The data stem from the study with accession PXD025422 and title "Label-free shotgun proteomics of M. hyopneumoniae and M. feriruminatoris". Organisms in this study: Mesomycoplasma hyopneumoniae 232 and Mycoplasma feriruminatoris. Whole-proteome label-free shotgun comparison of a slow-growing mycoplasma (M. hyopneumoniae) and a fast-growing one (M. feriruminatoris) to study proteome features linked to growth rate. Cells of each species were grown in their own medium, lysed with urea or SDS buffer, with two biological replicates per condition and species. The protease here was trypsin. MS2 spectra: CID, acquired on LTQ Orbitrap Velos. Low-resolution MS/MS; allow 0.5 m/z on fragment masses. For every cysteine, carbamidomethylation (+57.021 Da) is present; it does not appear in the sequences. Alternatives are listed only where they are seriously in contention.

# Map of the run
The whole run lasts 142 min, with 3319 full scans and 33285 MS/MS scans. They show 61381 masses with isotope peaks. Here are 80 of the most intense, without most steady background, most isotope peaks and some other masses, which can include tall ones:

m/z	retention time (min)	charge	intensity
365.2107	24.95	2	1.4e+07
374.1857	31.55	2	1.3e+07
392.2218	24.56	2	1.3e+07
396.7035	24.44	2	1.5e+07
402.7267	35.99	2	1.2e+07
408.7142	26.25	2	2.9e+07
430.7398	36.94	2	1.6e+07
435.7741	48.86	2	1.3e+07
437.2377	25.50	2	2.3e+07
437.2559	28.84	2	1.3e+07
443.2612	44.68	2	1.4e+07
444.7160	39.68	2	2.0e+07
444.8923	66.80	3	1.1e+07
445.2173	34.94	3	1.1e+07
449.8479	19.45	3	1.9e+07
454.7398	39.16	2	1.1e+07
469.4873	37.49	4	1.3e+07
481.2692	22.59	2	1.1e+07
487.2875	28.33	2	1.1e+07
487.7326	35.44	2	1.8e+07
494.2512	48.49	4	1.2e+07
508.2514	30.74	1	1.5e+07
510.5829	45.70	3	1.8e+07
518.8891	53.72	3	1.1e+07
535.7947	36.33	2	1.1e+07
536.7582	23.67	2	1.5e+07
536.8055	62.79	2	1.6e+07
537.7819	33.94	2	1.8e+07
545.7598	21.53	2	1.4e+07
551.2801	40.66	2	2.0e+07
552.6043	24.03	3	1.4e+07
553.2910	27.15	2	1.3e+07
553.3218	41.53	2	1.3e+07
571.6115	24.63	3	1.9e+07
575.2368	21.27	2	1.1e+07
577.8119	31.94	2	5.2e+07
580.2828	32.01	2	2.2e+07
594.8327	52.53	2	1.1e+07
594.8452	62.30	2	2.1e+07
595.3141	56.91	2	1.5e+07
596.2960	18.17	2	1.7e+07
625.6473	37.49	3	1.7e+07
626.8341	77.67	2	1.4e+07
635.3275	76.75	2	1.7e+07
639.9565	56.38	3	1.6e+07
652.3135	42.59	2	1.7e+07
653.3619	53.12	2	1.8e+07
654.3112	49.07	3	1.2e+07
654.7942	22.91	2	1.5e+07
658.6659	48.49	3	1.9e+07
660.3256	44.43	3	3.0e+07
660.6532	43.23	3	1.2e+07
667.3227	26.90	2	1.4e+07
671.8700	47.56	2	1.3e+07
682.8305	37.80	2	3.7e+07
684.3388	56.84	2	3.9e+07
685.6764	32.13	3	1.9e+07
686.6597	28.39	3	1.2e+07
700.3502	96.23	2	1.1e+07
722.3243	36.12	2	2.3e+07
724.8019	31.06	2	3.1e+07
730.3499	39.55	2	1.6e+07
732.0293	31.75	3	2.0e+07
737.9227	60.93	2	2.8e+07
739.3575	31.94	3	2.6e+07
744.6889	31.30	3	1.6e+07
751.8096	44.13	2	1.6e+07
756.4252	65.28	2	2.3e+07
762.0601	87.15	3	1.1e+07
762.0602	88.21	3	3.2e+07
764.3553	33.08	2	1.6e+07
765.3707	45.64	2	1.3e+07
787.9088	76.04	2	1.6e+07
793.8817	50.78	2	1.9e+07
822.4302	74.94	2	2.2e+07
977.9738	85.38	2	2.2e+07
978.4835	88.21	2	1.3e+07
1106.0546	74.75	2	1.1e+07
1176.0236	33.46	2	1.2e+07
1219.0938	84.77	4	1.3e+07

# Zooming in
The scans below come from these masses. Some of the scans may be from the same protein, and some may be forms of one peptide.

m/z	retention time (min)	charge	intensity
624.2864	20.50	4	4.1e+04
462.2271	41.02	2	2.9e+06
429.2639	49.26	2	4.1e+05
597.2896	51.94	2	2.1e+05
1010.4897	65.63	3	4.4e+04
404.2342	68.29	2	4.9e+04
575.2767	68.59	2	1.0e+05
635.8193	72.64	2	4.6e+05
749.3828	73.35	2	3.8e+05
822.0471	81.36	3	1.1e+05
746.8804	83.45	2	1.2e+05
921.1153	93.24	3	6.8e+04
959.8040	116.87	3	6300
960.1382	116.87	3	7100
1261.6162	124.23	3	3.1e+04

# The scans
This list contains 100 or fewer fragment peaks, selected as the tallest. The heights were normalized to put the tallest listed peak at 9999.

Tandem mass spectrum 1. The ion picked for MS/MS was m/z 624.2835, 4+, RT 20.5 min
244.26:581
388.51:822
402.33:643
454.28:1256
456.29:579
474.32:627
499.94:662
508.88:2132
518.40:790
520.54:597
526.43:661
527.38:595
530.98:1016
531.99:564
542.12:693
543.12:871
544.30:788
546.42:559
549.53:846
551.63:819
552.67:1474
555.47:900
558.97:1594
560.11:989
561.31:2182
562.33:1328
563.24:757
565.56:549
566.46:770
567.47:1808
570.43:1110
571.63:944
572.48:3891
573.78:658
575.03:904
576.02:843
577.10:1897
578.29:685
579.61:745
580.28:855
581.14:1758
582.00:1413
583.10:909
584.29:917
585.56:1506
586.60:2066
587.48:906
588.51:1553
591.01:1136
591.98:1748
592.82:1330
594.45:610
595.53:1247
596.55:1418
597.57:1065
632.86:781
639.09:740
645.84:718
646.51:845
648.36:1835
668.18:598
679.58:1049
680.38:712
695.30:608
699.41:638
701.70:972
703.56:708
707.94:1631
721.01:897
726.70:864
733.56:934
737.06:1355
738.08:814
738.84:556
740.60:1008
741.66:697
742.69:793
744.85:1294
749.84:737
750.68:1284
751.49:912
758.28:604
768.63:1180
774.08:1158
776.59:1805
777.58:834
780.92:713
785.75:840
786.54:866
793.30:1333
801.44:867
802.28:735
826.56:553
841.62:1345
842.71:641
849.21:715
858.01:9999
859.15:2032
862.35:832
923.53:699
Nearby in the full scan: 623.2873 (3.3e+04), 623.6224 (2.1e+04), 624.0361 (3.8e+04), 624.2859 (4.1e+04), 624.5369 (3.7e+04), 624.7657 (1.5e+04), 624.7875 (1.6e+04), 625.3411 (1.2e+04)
Identified fragments: 244.26 = y2; 474.32 = y4; 561.31 = y5; 648.36 = y6; 707.94 = b13++; 923.53 = b17++; 456.29 = y4-H2O; 776.59 = y14++ or y7
Possible identities: {"ATTEN(deam)QKPAEQTNSSEQSSTEPK with an M+1 precursor": 0.35, "ATTEN(deam)QKPAEQTN(deam)SSEQSSTEPK": 0.20, "ATTEN(deam)QKPAEQTNSSEQ(deam)SSTEPK": 0.15, "ATTEN(deam)QKPAEQ(deam)TNSSEQSSTEPK": 0.05}
Protein: a variant or close relative of Surface lipoprotein (p65, Q5ZZN0, Mesomycoplasma hyopneumoniae), if the peptide is right

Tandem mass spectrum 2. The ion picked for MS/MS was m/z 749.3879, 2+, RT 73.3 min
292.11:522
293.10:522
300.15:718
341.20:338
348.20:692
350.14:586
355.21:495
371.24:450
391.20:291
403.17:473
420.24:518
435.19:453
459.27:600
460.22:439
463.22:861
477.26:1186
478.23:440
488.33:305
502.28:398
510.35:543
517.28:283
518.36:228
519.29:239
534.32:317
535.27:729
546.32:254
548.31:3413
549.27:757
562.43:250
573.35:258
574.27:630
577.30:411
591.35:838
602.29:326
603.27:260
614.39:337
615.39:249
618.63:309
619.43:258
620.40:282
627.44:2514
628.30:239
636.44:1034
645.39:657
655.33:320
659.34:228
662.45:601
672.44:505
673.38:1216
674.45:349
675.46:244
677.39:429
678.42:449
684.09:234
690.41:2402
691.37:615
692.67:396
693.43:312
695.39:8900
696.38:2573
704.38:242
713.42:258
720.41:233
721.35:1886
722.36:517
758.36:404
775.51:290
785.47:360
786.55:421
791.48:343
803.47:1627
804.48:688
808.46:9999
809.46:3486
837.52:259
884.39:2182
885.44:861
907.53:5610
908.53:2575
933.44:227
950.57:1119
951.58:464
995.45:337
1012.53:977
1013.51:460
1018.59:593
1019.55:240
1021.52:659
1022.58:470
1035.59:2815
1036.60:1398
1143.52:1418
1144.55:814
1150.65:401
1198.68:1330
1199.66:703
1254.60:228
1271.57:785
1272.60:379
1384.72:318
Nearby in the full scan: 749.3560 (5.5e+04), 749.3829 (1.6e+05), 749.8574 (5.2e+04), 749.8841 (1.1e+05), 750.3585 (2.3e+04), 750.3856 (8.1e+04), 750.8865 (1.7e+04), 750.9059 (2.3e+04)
Identified fragments: 348.20 = y3; 477.26 = y4; 548.31 = y5; 695.39 = y6; 808.46 = y7; 907.53 = y8; 1035.59 = y9; 1198.68 = y10; 1384.72 = y12; 300.15 = b3; 463.22 = b4; 591.35 = b5; 690.41 = b6; 803.47 = b7; 950.57 = b8; 1021.52 = b9; 1150.65 = b10; 459.27 = y4-H2O; 677.39 = y6-H2O; 678.42 = y6-NH3; 791.48 = y7-NH3; 1018.59 = y9-NH3; 573.35 = b5-H2O; 574.27 = b5-NH3; 672.44 = b6-H2O; 673.38 = b6-NH3; 785.47 = b7-H2O; 933.44 = b8-NH3; 435.19 = a4; 775.51 = a7; 478.23 = y4 isotope; 549.27 = y5 isotope; 674.45 = b6-NH3 isotope; 691.37 = b6 isotope; 696.38 = y6 isotope; 804.48 = b7 isotope; 809.46 = y7 isotope; 908.53 = y8 isotope; 951.58 = b8 isotope; 1019.55 = y9-NH3 isotope; 1022.58 = b9 isotope; 1036.60 = y9 isotope; 1199.66 = y10 isotope
Possible identities: {"LGEYQVIFAENSK": 0.90}
Protein: CTP synthase (glutamine hydrolyzing) (pyrG, Q601V1, Mesomycoplasma hyopneumoniae)

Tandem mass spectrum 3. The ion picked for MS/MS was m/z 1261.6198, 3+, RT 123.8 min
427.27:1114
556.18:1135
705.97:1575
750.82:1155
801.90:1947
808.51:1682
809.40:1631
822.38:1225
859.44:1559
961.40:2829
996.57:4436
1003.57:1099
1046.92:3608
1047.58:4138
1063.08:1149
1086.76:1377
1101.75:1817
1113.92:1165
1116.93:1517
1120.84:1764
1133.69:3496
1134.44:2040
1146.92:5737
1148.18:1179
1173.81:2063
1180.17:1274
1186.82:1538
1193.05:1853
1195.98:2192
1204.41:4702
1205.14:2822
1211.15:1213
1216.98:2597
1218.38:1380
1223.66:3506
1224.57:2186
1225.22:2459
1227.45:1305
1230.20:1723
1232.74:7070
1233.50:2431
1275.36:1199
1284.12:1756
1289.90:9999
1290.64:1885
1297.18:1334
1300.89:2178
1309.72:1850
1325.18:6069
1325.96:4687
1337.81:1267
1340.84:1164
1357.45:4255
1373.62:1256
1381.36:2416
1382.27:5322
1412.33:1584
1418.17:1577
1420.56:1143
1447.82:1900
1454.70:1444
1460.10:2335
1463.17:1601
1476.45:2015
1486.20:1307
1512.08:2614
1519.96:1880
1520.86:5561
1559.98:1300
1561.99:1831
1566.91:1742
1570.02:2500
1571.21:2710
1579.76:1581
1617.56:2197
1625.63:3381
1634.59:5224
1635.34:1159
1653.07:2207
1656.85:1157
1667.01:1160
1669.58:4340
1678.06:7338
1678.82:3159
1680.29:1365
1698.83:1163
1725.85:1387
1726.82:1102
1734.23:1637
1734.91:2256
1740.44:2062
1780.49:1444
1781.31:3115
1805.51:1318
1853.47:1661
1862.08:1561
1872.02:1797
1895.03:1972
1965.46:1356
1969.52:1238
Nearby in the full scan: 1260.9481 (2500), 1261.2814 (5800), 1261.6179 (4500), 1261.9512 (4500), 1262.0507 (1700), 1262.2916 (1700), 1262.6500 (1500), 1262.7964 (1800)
Identified fragments: 808.51 = y7; 996.57 = y17++; 1146.92 = y20++; 1232.74 = y22++; 1289.90 = y23++; 1325.18 = y24++; 1463.17 = y26++; 1570.02 = y28++; 1634.59 = y29++; 1678.06 = y30++; 1734.23 = y31++; 1223.66 = y33+++; 1133.69 = b10; 1862.08 = b18; 1625.63 = b29++; 1698.83 = y14-H2O; 1003.57 = b9-NH3; 1211.15 = b23-H2O++; 1046.92 = y18++ or y28+++; 1204.41 = y21++ or b11
Possible identities: {"NSLLSEVNYLALGDSLTAGFN(deam)EETYRDFQGTLDK with an M+1 precursor": 0.60, "NSLLSEVNYLALGDSLTAGFNEETYRDFQ(deam)GTLDK with an M+1 precursor": 0.30}
Protein: Surface lipoprotein (p65, Q5ZZN0, Mesomycoplasma hyopneumoniae)

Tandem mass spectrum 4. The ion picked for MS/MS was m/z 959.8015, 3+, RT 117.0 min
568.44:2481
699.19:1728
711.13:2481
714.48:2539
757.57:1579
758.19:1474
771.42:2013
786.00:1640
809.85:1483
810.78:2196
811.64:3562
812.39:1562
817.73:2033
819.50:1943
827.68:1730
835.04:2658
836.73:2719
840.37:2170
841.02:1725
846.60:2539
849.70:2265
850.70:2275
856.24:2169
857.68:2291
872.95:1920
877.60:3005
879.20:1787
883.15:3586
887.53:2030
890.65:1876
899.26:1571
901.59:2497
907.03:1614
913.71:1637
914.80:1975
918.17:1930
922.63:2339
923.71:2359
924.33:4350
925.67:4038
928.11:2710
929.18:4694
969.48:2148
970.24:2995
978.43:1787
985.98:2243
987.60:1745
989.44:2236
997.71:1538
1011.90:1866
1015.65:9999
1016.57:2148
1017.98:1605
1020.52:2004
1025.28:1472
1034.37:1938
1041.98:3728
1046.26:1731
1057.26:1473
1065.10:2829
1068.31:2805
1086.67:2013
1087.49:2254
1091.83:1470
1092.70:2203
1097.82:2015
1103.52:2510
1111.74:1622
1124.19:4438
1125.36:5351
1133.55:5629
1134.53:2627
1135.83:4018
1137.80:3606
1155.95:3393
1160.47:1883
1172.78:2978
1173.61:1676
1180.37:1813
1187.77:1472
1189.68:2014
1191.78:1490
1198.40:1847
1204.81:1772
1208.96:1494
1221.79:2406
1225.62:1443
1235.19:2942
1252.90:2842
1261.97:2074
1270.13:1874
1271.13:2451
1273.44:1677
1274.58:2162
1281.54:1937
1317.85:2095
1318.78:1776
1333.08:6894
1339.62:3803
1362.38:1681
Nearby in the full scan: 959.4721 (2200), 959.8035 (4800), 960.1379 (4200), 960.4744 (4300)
Identified fragments: 568.44 = y4; 811.64 = y6; 1015.65 = y8; 1086.67 = y9; 1187.77 = y10; 929.18 = y17++; 857.68 = b8; 1020.52 = b9; 1133.55 = b10; 1204.81 = b11; 1317.85 = b12; 1016.57 = y8 isotope; 1134.53 = b10 isotope; 1318.78 = b12 isotope
Possible identities: {"NSLLSEVNYLALGDSLTAGFNEETYR with an M+1 precursor": 0.50}
Protein: Surface lipoprotein (p65, Q5ZZN0, Mesomycoplasma hyopneumoniae), if the peptide is right

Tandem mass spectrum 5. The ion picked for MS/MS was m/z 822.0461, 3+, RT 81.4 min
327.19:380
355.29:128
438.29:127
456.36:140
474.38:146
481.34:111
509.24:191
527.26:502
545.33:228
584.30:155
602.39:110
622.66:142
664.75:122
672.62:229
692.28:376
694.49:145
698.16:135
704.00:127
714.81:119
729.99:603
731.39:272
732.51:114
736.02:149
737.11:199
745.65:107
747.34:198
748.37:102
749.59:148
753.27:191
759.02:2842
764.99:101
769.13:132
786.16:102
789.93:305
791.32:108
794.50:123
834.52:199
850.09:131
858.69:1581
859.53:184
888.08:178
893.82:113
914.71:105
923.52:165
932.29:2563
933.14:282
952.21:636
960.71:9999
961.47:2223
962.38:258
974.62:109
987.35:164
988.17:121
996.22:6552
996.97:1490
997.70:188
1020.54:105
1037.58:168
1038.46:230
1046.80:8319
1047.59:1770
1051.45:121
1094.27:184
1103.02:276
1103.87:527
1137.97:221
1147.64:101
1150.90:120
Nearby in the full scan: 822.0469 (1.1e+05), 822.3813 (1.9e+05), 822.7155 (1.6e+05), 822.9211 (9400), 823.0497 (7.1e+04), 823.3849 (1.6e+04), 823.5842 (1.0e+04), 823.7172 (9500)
Identified fragments: 672.62 = y11++; 858.69 = y14++; 932.29 = y15++; 960.71 = y16++; 996.22 = y17++; 1046.80 = y18++; 1103.02 = y19++; 545.33 = b6; 527.26 = b6-H2O; 731.39 = b8-H2O; 759.02 = y20-H2O+++ or y20-NH3+++; 732.51 = b8-H2O isotope
Possible identities: {"GDSLTAGFNEETYRDFQGTLDK": 0.90}
Protein: Surface lipoprotein (p65, Q5ZZN0, Mesomycoplasma hyopneumoniae)

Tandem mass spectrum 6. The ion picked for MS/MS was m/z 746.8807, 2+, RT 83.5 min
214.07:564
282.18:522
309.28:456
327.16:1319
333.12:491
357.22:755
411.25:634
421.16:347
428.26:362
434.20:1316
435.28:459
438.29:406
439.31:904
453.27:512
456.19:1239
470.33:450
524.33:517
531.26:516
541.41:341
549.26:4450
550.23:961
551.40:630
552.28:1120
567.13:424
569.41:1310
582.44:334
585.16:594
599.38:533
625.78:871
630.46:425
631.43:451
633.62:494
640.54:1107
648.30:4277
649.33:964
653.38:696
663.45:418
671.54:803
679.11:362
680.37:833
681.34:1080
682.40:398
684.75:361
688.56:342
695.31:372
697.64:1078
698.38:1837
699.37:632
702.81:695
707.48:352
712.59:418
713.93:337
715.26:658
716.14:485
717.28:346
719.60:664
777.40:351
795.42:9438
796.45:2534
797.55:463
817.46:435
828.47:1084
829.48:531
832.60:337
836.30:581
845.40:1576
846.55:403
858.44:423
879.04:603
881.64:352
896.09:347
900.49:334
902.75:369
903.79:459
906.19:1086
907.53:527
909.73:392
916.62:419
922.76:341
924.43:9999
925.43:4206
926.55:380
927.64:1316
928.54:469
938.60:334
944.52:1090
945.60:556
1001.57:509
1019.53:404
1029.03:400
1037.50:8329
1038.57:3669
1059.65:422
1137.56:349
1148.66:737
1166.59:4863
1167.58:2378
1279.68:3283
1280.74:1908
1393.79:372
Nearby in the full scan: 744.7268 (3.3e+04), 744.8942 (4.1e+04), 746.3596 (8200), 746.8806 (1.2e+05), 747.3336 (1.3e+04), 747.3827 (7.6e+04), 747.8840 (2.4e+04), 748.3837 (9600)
Identified fragments: 333.12 = y3; 434.20 = y4; 549.26 = y5; 648.30 = y6; 795.42 = y7; 924.43 = y8; 1037.50 = y9; 1166.59 = y10; 1279.68 = y11; 640.54 = y11++; 697.64 = y12++; 214.07 = b2; 327.16 = b3; 456.19 = b4; 569.41 = b5; 698.38 = b6; 845.40 = b7; 944.52 = b8; 1059.65 = b9; 531.26 = y5-H2O; 777.40 = y7-H2O; 1019.53 = y9-H2O; 309.28 = b3-H2O; 438.29 = b4-H2O; 439.31 = b4-NH3; 552.28 = b5-NH3; 680.37 = b6-H2O; 681.34 = b6-NH3; 828.47 = b7-NH3; 428.26 = a4; 541.41 = a5; 817.46 = a7; 435.28 = y4 isotope; 550.23 = y5 isotope; 649.33 = y6 isotope; 682.40 = b6-NH3 isotope; 699.37 = b6 isotope; 796.45 = y7 isotope; 829.48 = b7-NH3 isotope; 846.55 = b7 isotope; 925.43 = y8 isotope; 945.60 = b8 isotope; 1038.57 = y9 isotope; 1167.58 = y10 isotope; 1280.74 = y11 isotope
Possible identities: {"VNLELEFVDTADK": 0.99}
Protein: CTP synthase (glutamine hydrolyzing) (pyrG, Q601V1, Mesomycoplasma hyopneumoniae)

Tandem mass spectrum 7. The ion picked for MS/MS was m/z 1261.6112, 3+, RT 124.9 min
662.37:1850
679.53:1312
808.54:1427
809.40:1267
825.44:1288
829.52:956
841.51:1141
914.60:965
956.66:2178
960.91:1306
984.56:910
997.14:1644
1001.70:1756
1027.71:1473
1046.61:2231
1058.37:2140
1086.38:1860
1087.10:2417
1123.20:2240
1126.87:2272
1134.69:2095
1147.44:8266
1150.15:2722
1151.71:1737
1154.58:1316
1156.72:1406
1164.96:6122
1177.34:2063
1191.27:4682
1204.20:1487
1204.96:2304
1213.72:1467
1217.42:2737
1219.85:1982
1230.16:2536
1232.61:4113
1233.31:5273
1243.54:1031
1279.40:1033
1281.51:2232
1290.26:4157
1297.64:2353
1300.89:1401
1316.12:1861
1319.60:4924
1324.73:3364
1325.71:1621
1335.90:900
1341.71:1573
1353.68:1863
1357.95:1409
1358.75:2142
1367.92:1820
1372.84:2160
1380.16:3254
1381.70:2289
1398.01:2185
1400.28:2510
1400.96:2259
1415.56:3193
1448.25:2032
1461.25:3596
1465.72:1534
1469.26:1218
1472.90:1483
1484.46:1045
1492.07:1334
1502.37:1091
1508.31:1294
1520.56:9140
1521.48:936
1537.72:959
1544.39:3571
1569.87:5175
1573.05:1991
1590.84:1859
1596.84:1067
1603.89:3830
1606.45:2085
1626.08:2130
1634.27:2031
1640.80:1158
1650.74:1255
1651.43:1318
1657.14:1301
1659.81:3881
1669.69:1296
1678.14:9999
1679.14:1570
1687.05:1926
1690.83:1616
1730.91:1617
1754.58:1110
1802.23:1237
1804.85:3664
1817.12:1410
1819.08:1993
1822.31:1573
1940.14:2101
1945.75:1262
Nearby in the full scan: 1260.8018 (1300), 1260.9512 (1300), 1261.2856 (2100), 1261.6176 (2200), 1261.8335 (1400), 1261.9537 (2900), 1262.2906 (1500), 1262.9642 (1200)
Identified fragments: 662.37 = y6; 1243.54 = y10; 1147.44 = y20++; 1233.31 = y22++; 1381.70 = y25++; 1520.56 = y27++; 1569.87 = y28++; 1634.27 = y29++; 1678.14 = y30++; 1134.69 = b10; 1690.83 = b16; 1819.08 = b33++; 1358.75 = b13-NH3; 960.91 = y16++ or b19++
Possible identities: {"N(deam)SLLSEVNYLALGDSLTAGFNEETYRDFQ(deam)GTLDK": 0.25, "NSLLSEVN(deam)YLALGDSLTAGFNEETYRDFQ(deam)GTLDK": 0.15, "NSLLSEVN(deam)YLALGDSLTAGFNEETYRDFQGTLDK with an M+1 precursor": 0.15, "NSLLSEVNYLALGDSLTAGFN(deam)EETYRDFQGTLDK with an M+1 precursor": 0.10}
Protein: Surface lipoprotein (p65, Q5ZZN0, Mesomycoplasma hyopneumoniae), if the peptide is right

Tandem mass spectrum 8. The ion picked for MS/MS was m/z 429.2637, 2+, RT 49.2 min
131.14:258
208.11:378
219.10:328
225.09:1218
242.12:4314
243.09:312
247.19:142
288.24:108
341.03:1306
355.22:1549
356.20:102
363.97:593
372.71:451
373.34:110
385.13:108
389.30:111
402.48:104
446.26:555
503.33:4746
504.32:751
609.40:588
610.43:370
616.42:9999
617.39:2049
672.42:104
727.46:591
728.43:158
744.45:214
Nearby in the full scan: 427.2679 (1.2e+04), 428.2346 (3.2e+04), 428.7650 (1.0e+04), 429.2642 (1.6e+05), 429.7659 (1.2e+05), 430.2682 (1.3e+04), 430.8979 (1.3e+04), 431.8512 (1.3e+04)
Identified fragments: 288.24 = y2; 389.30 = y3; 446.26 = y4; 503.33 = y5; 616.42 = y6; 744.45 = y7; 372.71 = y7++; 242.12 = b2; 355.22 = b3; 727.46 = y7-NH3; 225.09 = b2-NH3; 356.20 = b3 isotope; 504.32 = y5 isotope; 617.39 = y6 isotope; 728.43 = y7-NH3 isotope
Possible identities: {"LQIGGTLR": 0.99}
Protein: CTP synthase (glutamine hydrolyzing) (pyrG, Q601V1, Mesomycoplasma hyopneumoniae)

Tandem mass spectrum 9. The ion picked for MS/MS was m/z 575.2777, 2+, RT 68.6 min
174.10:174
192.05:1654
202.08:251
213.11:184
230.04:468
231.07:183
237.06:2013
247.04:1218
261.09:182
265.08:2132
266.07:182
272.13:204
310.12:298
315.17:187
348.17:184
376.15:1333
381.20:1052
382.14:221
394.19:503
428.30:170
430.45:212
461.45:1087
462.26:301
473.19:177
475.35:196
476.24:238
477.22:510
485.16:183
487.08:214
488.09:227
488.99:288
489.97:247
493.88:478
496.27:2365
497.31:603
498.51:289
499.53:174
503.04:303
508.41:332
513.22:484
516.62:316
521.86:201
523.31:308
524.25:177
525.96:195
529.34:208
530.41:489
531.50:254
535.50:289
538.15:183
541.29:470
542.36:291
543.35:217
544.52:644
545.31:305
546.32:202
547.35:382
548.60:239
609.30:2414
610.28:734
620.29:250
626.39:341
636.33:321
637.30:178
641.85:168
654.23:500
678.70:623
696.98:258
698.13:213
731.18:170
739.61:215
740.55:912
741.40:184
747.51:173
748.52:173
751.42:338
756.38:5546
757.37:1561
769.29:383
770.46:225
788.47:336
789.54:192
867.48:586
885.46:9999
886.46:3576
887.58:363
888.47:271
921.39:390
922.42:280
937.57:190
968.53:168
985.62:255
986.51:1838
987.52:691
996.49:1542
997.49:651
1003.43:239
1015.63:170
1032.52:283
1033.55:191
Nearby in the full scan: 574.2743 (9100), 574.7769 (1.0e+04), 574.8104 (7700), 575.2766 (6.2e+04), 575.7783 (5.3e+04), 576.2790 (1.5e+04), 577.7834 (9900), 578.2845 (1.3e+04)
Identified fragments: 310.12 = y2; 381.20 = y3; 496.27 = y4; 609.30 = y5; 756.38 = y6; 885.46 = y7; 986.51 = y8; 265.08 = b2; 394.19 = b3; 541.29 = b4; 654.23 = b5; 769.29 = b6; 1003.43 = b8; 867.48 = y7-H2O; 247.04 = b2-H2O; 376.15 = b3-H2O; 523.31 = b4-H2O; 636.33 = b5-H2O; 751.42 = b6-H2O; 237.06 = a2; 513.22 = a4; 382.14 = y3 isotope; 497.31 = y4 isotope; 610.28 = y5 isotope; 637.30 = b5-H2O isotope; 757.37 = y6 isotope; 770.46 = b6 isotope; 886.46 = y7 isotope; 987.52 = y8 isotope
Possible identities: {"YTEFLDAYK": 0.99}
Protein: CTP synthase (glutamine hydrolyzing) (pyrG, Q601V1, Mesomycoplasma hyopneumoniae)

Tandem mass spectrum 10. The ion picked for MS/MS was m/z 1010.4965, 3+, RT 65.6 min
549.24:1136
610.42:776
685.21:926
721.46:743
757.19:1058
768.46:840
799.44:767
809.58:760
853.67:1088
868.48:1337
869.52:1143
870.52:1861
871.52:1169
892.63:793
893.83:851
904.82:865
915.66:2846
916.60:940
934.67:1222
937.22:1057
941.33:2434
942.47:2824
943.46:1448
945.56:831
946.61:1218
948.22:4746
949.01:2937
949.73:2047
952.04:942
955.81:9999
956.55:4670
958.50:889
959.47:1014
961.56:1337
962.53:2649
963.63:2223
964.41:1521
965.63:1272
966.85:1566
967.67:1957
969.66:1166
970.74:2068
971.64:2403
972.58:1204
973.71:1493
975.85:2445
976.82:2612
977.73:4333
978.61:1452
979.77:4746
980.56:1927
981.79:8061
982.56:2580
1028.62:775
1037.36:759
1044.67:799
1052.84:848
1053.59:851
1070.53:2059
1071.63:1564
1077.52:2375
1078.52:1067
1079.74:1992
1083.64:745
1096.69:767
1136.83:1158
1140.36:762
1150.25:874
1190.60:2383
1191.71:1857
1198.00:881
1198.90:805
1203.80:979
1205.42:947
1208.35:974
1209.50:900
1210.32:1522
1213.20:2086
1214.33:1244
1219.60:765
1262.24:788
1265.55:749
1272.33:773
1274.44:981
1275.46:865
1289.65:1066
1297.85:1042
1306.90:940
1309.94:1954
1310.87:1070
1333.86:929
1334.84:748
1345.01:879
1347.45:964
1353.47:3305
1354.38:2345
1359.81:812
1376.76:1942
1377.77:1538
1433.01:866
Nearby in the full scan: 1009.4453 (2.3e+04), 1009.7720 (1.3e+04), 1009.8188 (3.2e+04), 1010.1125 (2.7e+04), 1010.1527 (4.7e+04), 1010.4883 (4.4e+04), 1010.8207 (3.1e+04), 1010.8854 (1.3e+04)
Identified fragments: 799.44 = y7; 962.53 = y8; 1077.52 = y9; 1190.60 = y10; 1289.65 = y11; 1376.76 = y12; 809.58 = y14++; 915.66 = y16++; 979.77 = y17++; 1079.74 = y19++; 1274.44 = y22++; 1309.94 = y23++; 1353.47 = y24++; 948.22 = y25+++; 610.42 = b6; 1070.53 = b10; 1071.63 = b10 isotope; 1078.52 = y9 isotope; 1191.71 = y10 isotope; 1377.77 = y12 isotope
Possible identities: {"NAHSAEFLAEKPDQISVLDYNHQEGSK with an M+2 precursor": 0.85}
Protein: CTP synthase (glutamine hydrolyzing) (pyrG, Q601V1, Mesomycoplasma hyopneumoniae)

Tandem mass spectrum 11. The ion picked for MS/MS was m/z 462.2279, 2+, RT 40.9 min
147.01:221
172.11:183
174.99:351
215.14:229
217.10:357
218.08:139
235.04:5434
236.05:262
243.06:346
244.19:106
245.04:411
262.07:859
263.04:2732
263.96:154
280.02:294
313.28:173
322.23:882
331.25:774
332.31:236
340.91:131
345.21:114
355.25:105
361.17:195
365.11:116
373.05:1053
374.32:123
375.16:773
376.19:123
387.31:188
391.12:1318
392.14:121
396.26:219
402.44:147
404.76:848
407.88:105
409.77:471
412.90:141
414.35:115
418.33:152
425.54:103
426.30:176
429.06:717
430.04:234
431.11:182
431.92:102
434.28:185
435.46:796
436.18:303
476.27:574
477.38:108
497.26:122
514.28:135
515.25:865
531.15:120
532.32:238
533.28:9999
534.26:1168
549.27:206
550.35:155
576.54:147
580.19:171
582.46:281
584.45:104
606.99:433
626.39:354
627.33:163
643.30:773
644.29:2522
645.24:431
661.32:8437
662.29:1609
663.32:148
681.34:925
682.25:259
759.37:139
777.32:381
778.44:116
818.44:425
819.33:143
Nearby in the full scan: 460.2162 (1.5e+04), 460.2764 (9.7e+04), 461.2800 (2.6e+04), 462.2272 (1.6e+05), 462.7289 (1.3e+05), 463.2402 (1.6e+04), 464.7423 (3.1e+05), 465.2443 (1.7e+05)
Identified fragments: 147.01 = y1; 262.07 = y2; 375.16 = y3; 476.27 = y4; 533.28 = y5; 661.32 = y6; 331.25 = y6++; 404.76 = y7++; 263.04 = b2; 391.12 = b3; 549.27 = b5; 662.29 = b6; 777.32 = b7; 515.25 = y5-H2O; 643.30 = y6-H2O; 322.23 = y6-H2O++; 373.05 = b3-H2O; 235.04 = a2; 644.29 = b6-H2O or y6-NH3; 376.19 = y3 isotope; 392.14 = b3 isotope; 477.38 = y4 isotope; 534.26 = y5 isotope; 663.32 = b6 isotope; 778.44 = b7 isotope
Possible identities: {"DFQGTLDK": 0.99}
Protein: Surface lipoprotein (p65, Q5ZZN0, Mesomycoplasma hyopneumoniae)

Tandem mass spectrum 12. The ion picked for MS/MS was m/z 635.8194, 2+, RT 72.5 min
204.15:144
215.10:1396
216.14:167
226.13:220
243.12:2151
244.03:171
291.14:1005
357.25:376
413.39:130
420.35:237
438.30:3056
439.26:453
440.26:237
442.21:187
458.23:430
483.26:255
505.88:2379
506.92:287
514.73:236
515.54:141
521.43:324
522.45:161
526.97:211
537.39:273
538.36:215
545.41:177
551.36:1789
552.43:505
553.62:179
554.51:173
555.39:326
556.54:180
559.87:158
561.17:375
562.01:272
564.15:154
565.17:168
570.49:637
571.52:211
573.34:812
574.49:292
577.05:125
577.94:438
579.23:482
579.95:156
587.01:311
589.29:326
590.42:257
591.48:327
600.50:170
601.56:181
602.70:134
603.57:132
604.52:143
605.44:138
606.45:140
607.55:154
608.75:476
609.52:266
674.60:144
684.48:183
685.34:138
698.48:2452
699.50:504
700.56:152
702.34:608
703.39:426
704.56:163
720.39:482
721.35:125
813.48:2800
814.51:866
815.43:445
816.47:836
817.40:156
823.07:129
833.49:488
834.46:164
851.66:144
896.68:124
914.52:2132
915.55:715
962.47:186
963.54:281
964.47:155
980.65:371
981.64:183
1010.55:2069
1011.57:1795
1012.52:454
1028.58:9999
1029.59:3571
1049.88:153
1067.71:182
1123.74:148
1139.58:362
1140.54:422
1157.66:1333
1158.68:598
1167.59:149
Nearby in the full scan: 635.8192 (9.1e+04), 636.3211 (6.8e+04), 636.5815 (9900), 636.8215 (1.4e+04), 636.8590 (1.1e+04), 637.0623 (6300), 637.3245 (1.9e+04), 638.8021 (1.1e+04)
Identified fragments: 291.14 = y3; 438.30 = y4; 551.36 = y5; 698.48 = y6; 813.48 = y7; 914.52 = y8; 1028.58 = y9; 1157.66 = y10; 243.12 = b2; 357.25 = b3; 458.23 = b4; 573.34 = b5; 720.39 = b6; 833.49 = b7; 980.65 = b8; 420.35 = y4-H2O; 1010.55 = y9-H2O; 505.88 = y9-H2O++; 1139.58 = y10-H2O; 1140.54 = y10-NH3; 555.39 = b5-H2O; 702.34 = b6-H2O; 816.47 = b7-NH3; 963.54 = b8-NH3; 215.10 = a2; 439.26 = y4 isotope; 552.43 = y5 isotope; 574.49 = b5 isotope; 699.50 = y6 isotope; 721.35 = b6 isotope; 814.51 = y7 isotope; 817.40 = b7-NH3 isotope; 834.46 = b7 isotope; 915.55 = y8 isotope; 964.47 = b8-NH3 isotope; 981.64 = b8 isotope; 1029.59 = y9 isotope; 1158.68 = y10 isotope
Possible identities: {"IENTDFIFSGK": 0.99}
Protein: CTP synthase (glutamine hydrolyzing) (pyrG, Q601V1, Mesomycoplasma hyopneumoniae)

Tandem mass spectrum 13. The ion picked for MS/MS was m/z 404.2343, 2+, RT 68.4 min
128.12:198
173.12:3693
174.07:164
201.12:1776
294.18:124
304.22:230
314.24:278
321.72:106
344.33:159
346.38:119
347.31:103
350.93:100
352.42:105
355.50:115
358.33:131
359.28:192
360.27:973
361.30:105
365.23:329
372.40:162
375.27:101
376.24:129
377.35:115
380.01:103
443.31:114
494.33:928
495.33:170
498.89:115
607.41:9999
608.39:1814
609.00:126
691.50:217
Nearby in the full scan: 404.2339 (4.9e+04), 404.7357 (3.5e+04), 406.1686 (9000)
Identified fragments: 365.23 = y3; 494.33 = y4; 607.41 = y5; 304.22 = y5++; 201.12 = b2; 314.24 = b3; 173.12 = a2; 495.33 = y4 isotope; 608.39 = y5 isotope
Possible identities: {"SILEAFK": 0.99}
Protein: CTP synthase (glutamine hydrolyzing) (pyrG, Q601V1, Mesomycoplasma hyopneumoniae)

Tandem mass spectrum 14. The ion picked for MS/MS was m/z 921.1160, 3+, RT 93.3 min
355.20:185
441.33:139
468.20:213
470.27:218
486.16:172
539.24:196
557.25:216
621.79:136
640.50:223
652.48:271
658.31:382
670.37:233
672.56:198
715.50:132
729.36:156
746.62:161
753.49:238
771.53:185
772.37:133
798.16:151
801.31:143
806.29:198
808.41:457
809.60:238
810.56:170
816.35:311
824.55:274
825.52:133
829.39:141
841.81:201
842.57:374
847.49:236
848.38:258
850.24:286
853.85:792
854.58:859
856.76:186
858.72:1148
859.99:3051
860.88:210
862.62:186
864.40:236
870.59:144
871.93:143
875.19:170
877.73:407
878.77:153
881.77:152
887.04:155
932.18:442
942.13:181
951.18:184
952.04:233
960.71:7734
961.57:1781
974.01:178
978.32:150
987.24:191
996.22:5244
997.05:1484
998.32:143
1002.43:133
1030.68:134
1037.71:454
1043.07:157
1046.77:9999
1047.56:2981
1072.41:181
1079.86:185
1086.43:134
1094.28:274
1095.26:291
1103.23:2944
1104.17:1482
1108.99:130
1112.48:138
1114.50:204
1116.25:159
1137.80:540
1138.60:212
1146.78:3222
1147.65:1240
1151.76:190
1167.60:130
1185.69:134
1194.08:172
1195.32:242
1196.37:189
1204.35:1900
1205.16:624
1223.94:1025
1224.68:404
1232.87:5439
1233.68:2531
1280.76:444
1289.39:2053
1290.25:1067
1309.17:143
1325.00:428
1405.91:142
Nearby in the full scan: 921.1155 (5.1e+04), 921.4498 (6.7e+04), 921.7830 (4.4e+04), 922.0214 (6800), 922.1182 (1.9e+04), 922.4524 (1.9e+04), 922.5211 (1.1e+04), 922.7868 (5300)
Compared with scan 5, this peptide measures about 297.21 Da heavier. The peaks in common include scan 5's y14++, y15++, y16++, y17++, y18++ and y19++. Shifted by that mass: scan 5's b6 to 842.57 (b9 here).
Identified fragments: 808.41 = y7; 858.72 = y14++; 932.18 = y15++; 960.71 = y16++; 996.22 = y17++; 1046.77 = y18++; 1103.23 = y19++; 1146.78 = y20++; 1204.35 = y21++; 1232.87 = y22++; 1289.39 = y23++; 859.99 = y23+++; 470.27 = b5; 557.25 = b6; 670.37 = b7; 842.57 = b9; 841.81 = b16++; 1224.68 = y10-H2O; 652.48 = b7-H2O; 753.49 = b8-H2O; 824.55 = b9-H2O; 1223.94 = y22-H2O++ or y22-NH3++; 809.60 = y7 isotope; 825.52 = b9-H2O isotope
Possible identities: {"LALGDSLTAGFNEETYRDFQGTLDK": 0.99}
Protein: Surface lipoprotein (p65, Q5ZZN0, Mesomycoplasma hyopneumoniae)

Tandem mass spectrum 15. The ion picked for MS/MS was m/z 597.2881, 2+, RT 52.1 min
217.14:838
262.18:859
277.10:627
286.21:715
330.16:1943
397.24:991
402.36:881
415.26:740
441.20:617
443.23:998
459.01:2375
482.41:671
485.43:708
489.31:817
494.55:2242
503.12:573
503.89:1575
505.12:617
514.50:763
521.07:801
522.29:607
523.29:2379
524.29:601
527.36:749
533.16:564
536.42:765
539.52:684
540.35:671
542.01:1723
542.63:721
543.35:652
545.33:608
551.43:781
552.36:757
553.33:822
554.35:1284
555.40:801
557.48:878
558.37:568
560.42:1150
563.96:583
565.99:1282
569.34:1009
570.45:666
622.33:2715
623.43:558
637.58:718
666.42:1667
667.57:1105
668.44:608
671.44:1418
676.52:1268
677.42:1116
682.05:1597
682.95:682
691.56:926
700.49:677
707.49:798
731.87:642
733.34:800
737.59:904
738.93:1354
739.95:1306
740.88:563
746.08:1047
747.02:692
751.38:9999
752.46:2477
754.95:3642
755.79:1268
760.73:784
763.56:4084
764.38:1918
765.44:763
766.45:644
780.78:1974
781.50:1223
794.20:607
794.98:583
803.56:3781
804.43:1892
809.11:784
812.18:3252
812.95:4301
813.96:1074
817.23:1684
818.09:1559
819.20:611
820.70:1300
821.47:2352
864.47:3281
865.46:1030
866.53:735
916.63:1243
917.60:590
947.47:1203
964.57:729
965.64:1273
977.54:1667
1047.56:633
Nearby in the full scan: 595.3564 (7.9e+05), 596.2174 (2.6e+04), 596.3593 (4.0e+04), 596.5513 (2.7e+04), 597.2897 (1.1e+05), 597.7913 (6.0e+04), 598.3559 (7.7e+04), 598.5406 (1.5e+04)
Identified fragments: 523.29 = y4; 622.33 = y5; 751.38 = y6; 864.47 = y7; 977.54 = y8; 489.31 = y8++; 217.14 = b2; 330.16 = b3; 443.23 = b4; 671.44 = b6; 1047.56 = b9; 733.34 = y6-H2O; 554.35 = b5-H2O; 415.26 = a4; 524.29 = y4 isotope; 623.43 = y5 isotope; 752.46 = y6 isotope; 865.46 = y7 isotope
Possible identities: {"TDLIEVCESK": 0.99}
Protein: CTP synthase (glutamine hydrolyzing) (pyrG, Q601V1, Mesomycoplasma hyopneumoniae)

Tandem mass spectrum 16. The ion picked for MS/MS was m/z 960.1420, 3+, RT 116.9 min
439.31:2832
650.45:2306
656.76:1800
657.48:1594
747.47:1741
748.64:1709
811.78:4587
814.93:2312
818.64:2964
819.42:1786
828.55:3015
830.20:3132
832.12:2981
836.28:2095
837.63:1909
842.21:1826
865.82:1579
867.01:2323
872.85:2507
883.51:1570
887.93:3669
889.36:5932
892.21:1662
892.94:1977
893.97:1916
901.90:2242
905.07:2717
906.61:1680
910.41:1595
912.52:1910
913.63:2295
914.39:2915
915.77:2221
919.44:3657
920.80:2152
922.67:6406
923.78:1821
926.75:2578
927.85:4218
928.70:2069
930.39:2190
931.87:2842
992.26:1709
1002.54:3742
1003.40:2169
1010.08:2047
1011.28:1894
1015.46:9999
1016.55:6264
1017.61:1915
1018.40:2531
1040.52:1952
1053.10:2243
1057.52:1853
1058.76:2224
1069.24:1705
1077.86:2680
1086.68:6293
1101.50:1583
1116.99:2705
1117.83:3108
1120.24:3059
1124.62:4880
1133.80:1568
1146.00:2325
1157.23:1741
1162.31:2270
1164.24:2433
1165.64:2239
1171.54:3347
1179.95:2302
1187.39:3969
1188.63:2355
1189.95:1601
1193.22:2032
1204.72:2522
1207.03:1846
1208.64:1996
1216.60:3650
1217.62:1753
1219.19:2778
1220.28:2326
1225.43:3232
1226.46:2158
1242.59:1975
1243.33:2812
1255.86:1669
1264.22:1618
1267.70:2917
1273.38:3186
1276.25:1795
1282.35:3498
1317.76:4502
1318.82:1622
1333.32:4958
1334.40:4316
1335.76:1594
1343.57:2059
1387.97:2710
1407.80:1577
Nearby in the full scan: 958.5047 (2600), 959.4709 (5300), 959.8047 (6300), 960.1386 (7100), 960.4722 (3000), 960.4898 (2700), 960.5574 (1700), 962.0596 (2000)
Identified fragments: 439.31 = y3; 1015.46 = y8; 1086.68 = y9; 1187.39 = y10; 1116.99 = y20++; 1225.43 = y22++; 1204.72 = b11; 1317.76 = b12; 931.87 = b18++; 1002.54 = b9-H2O; 922.67 = b18-H2O++; 1003.40 = b9-H2O isotope; 1016.55 = y8 isotope; 1318.82 = b12 isotope
Possible identities: {"NSLLSEVNYLALGDSLTAGFNEETYR with an M+2 precursor": 0.98}
Protein: Surface lipoprotein (p65, Q5ZZN0, Mesomycoplasma hyopneumoniae)

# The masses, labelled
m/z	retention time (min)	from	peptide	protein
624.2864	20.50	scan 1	ATTEN(deam)QKPAEQTNSSEQSSTEPK with an M+1 precursor (only a guess)	a variant or close relative of p65, if the peptide is right
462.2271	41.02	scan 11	DFQGTLDK	p65
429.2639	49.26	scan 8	LQIGGTLR	pyrG
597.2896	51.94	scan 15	TDLIEVCESK	pyrG
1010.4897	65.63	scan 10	NAHSAEFLAEKPDQISVLDYNHQEGSK with an M+2 precursor	pyrG
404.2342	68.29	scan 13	SILEAFK	pyrG
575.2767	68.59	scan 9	YTEFLDAYK	pyrG
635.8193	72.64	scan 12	IENTDFIFSGK	pyrG
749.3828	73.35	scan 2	LGEYQVIFAENSK	pyrG
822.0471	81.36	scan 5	GDSLTAGFNEETYRDFQGTLDK	p65
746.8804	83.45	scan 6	VNLELEFVDTADK	pyrG
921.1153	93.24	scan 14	LALGDSLTAGFNEETYRDFQGTLDK	p65
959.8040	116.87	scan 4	NSLLSEVNYLALGDSLTAGFNEETYR with an M+1 precursor (only a guess)	p65, if the peptide is right
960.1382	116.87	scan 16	NSLLSEVNYLALGDSLTAGFNEETYR with an M+2 precursor	p65
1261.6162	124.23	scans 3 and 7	NSLLSEVNYLALGDSLTAGFN(deam)EETYRDFQGTLDK with an M+1 precursor (uncertain)	p65

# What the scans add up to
- Scans 2, 6, 8, 9, 10, 12, 13 and 15: 8 peptides of CTP synthase (glutamine hydrolyzing) (pyrG, Q601V1, Mesomycoplasma hyopneumoniae). These scans cover residues 301-316, 324-336, 399-446, 474-484 and 488-497 of its 534 residues.
- Scans 3, 5, 11, 14 and 16: 5 peptides of Surface lipoprotein (p65, Q5ZZN0, Mesomycoplasma hyopneumoniae). These scans cover residues 34-67 of its 627 residues. Scans 1, 4 and 7 may belong here too.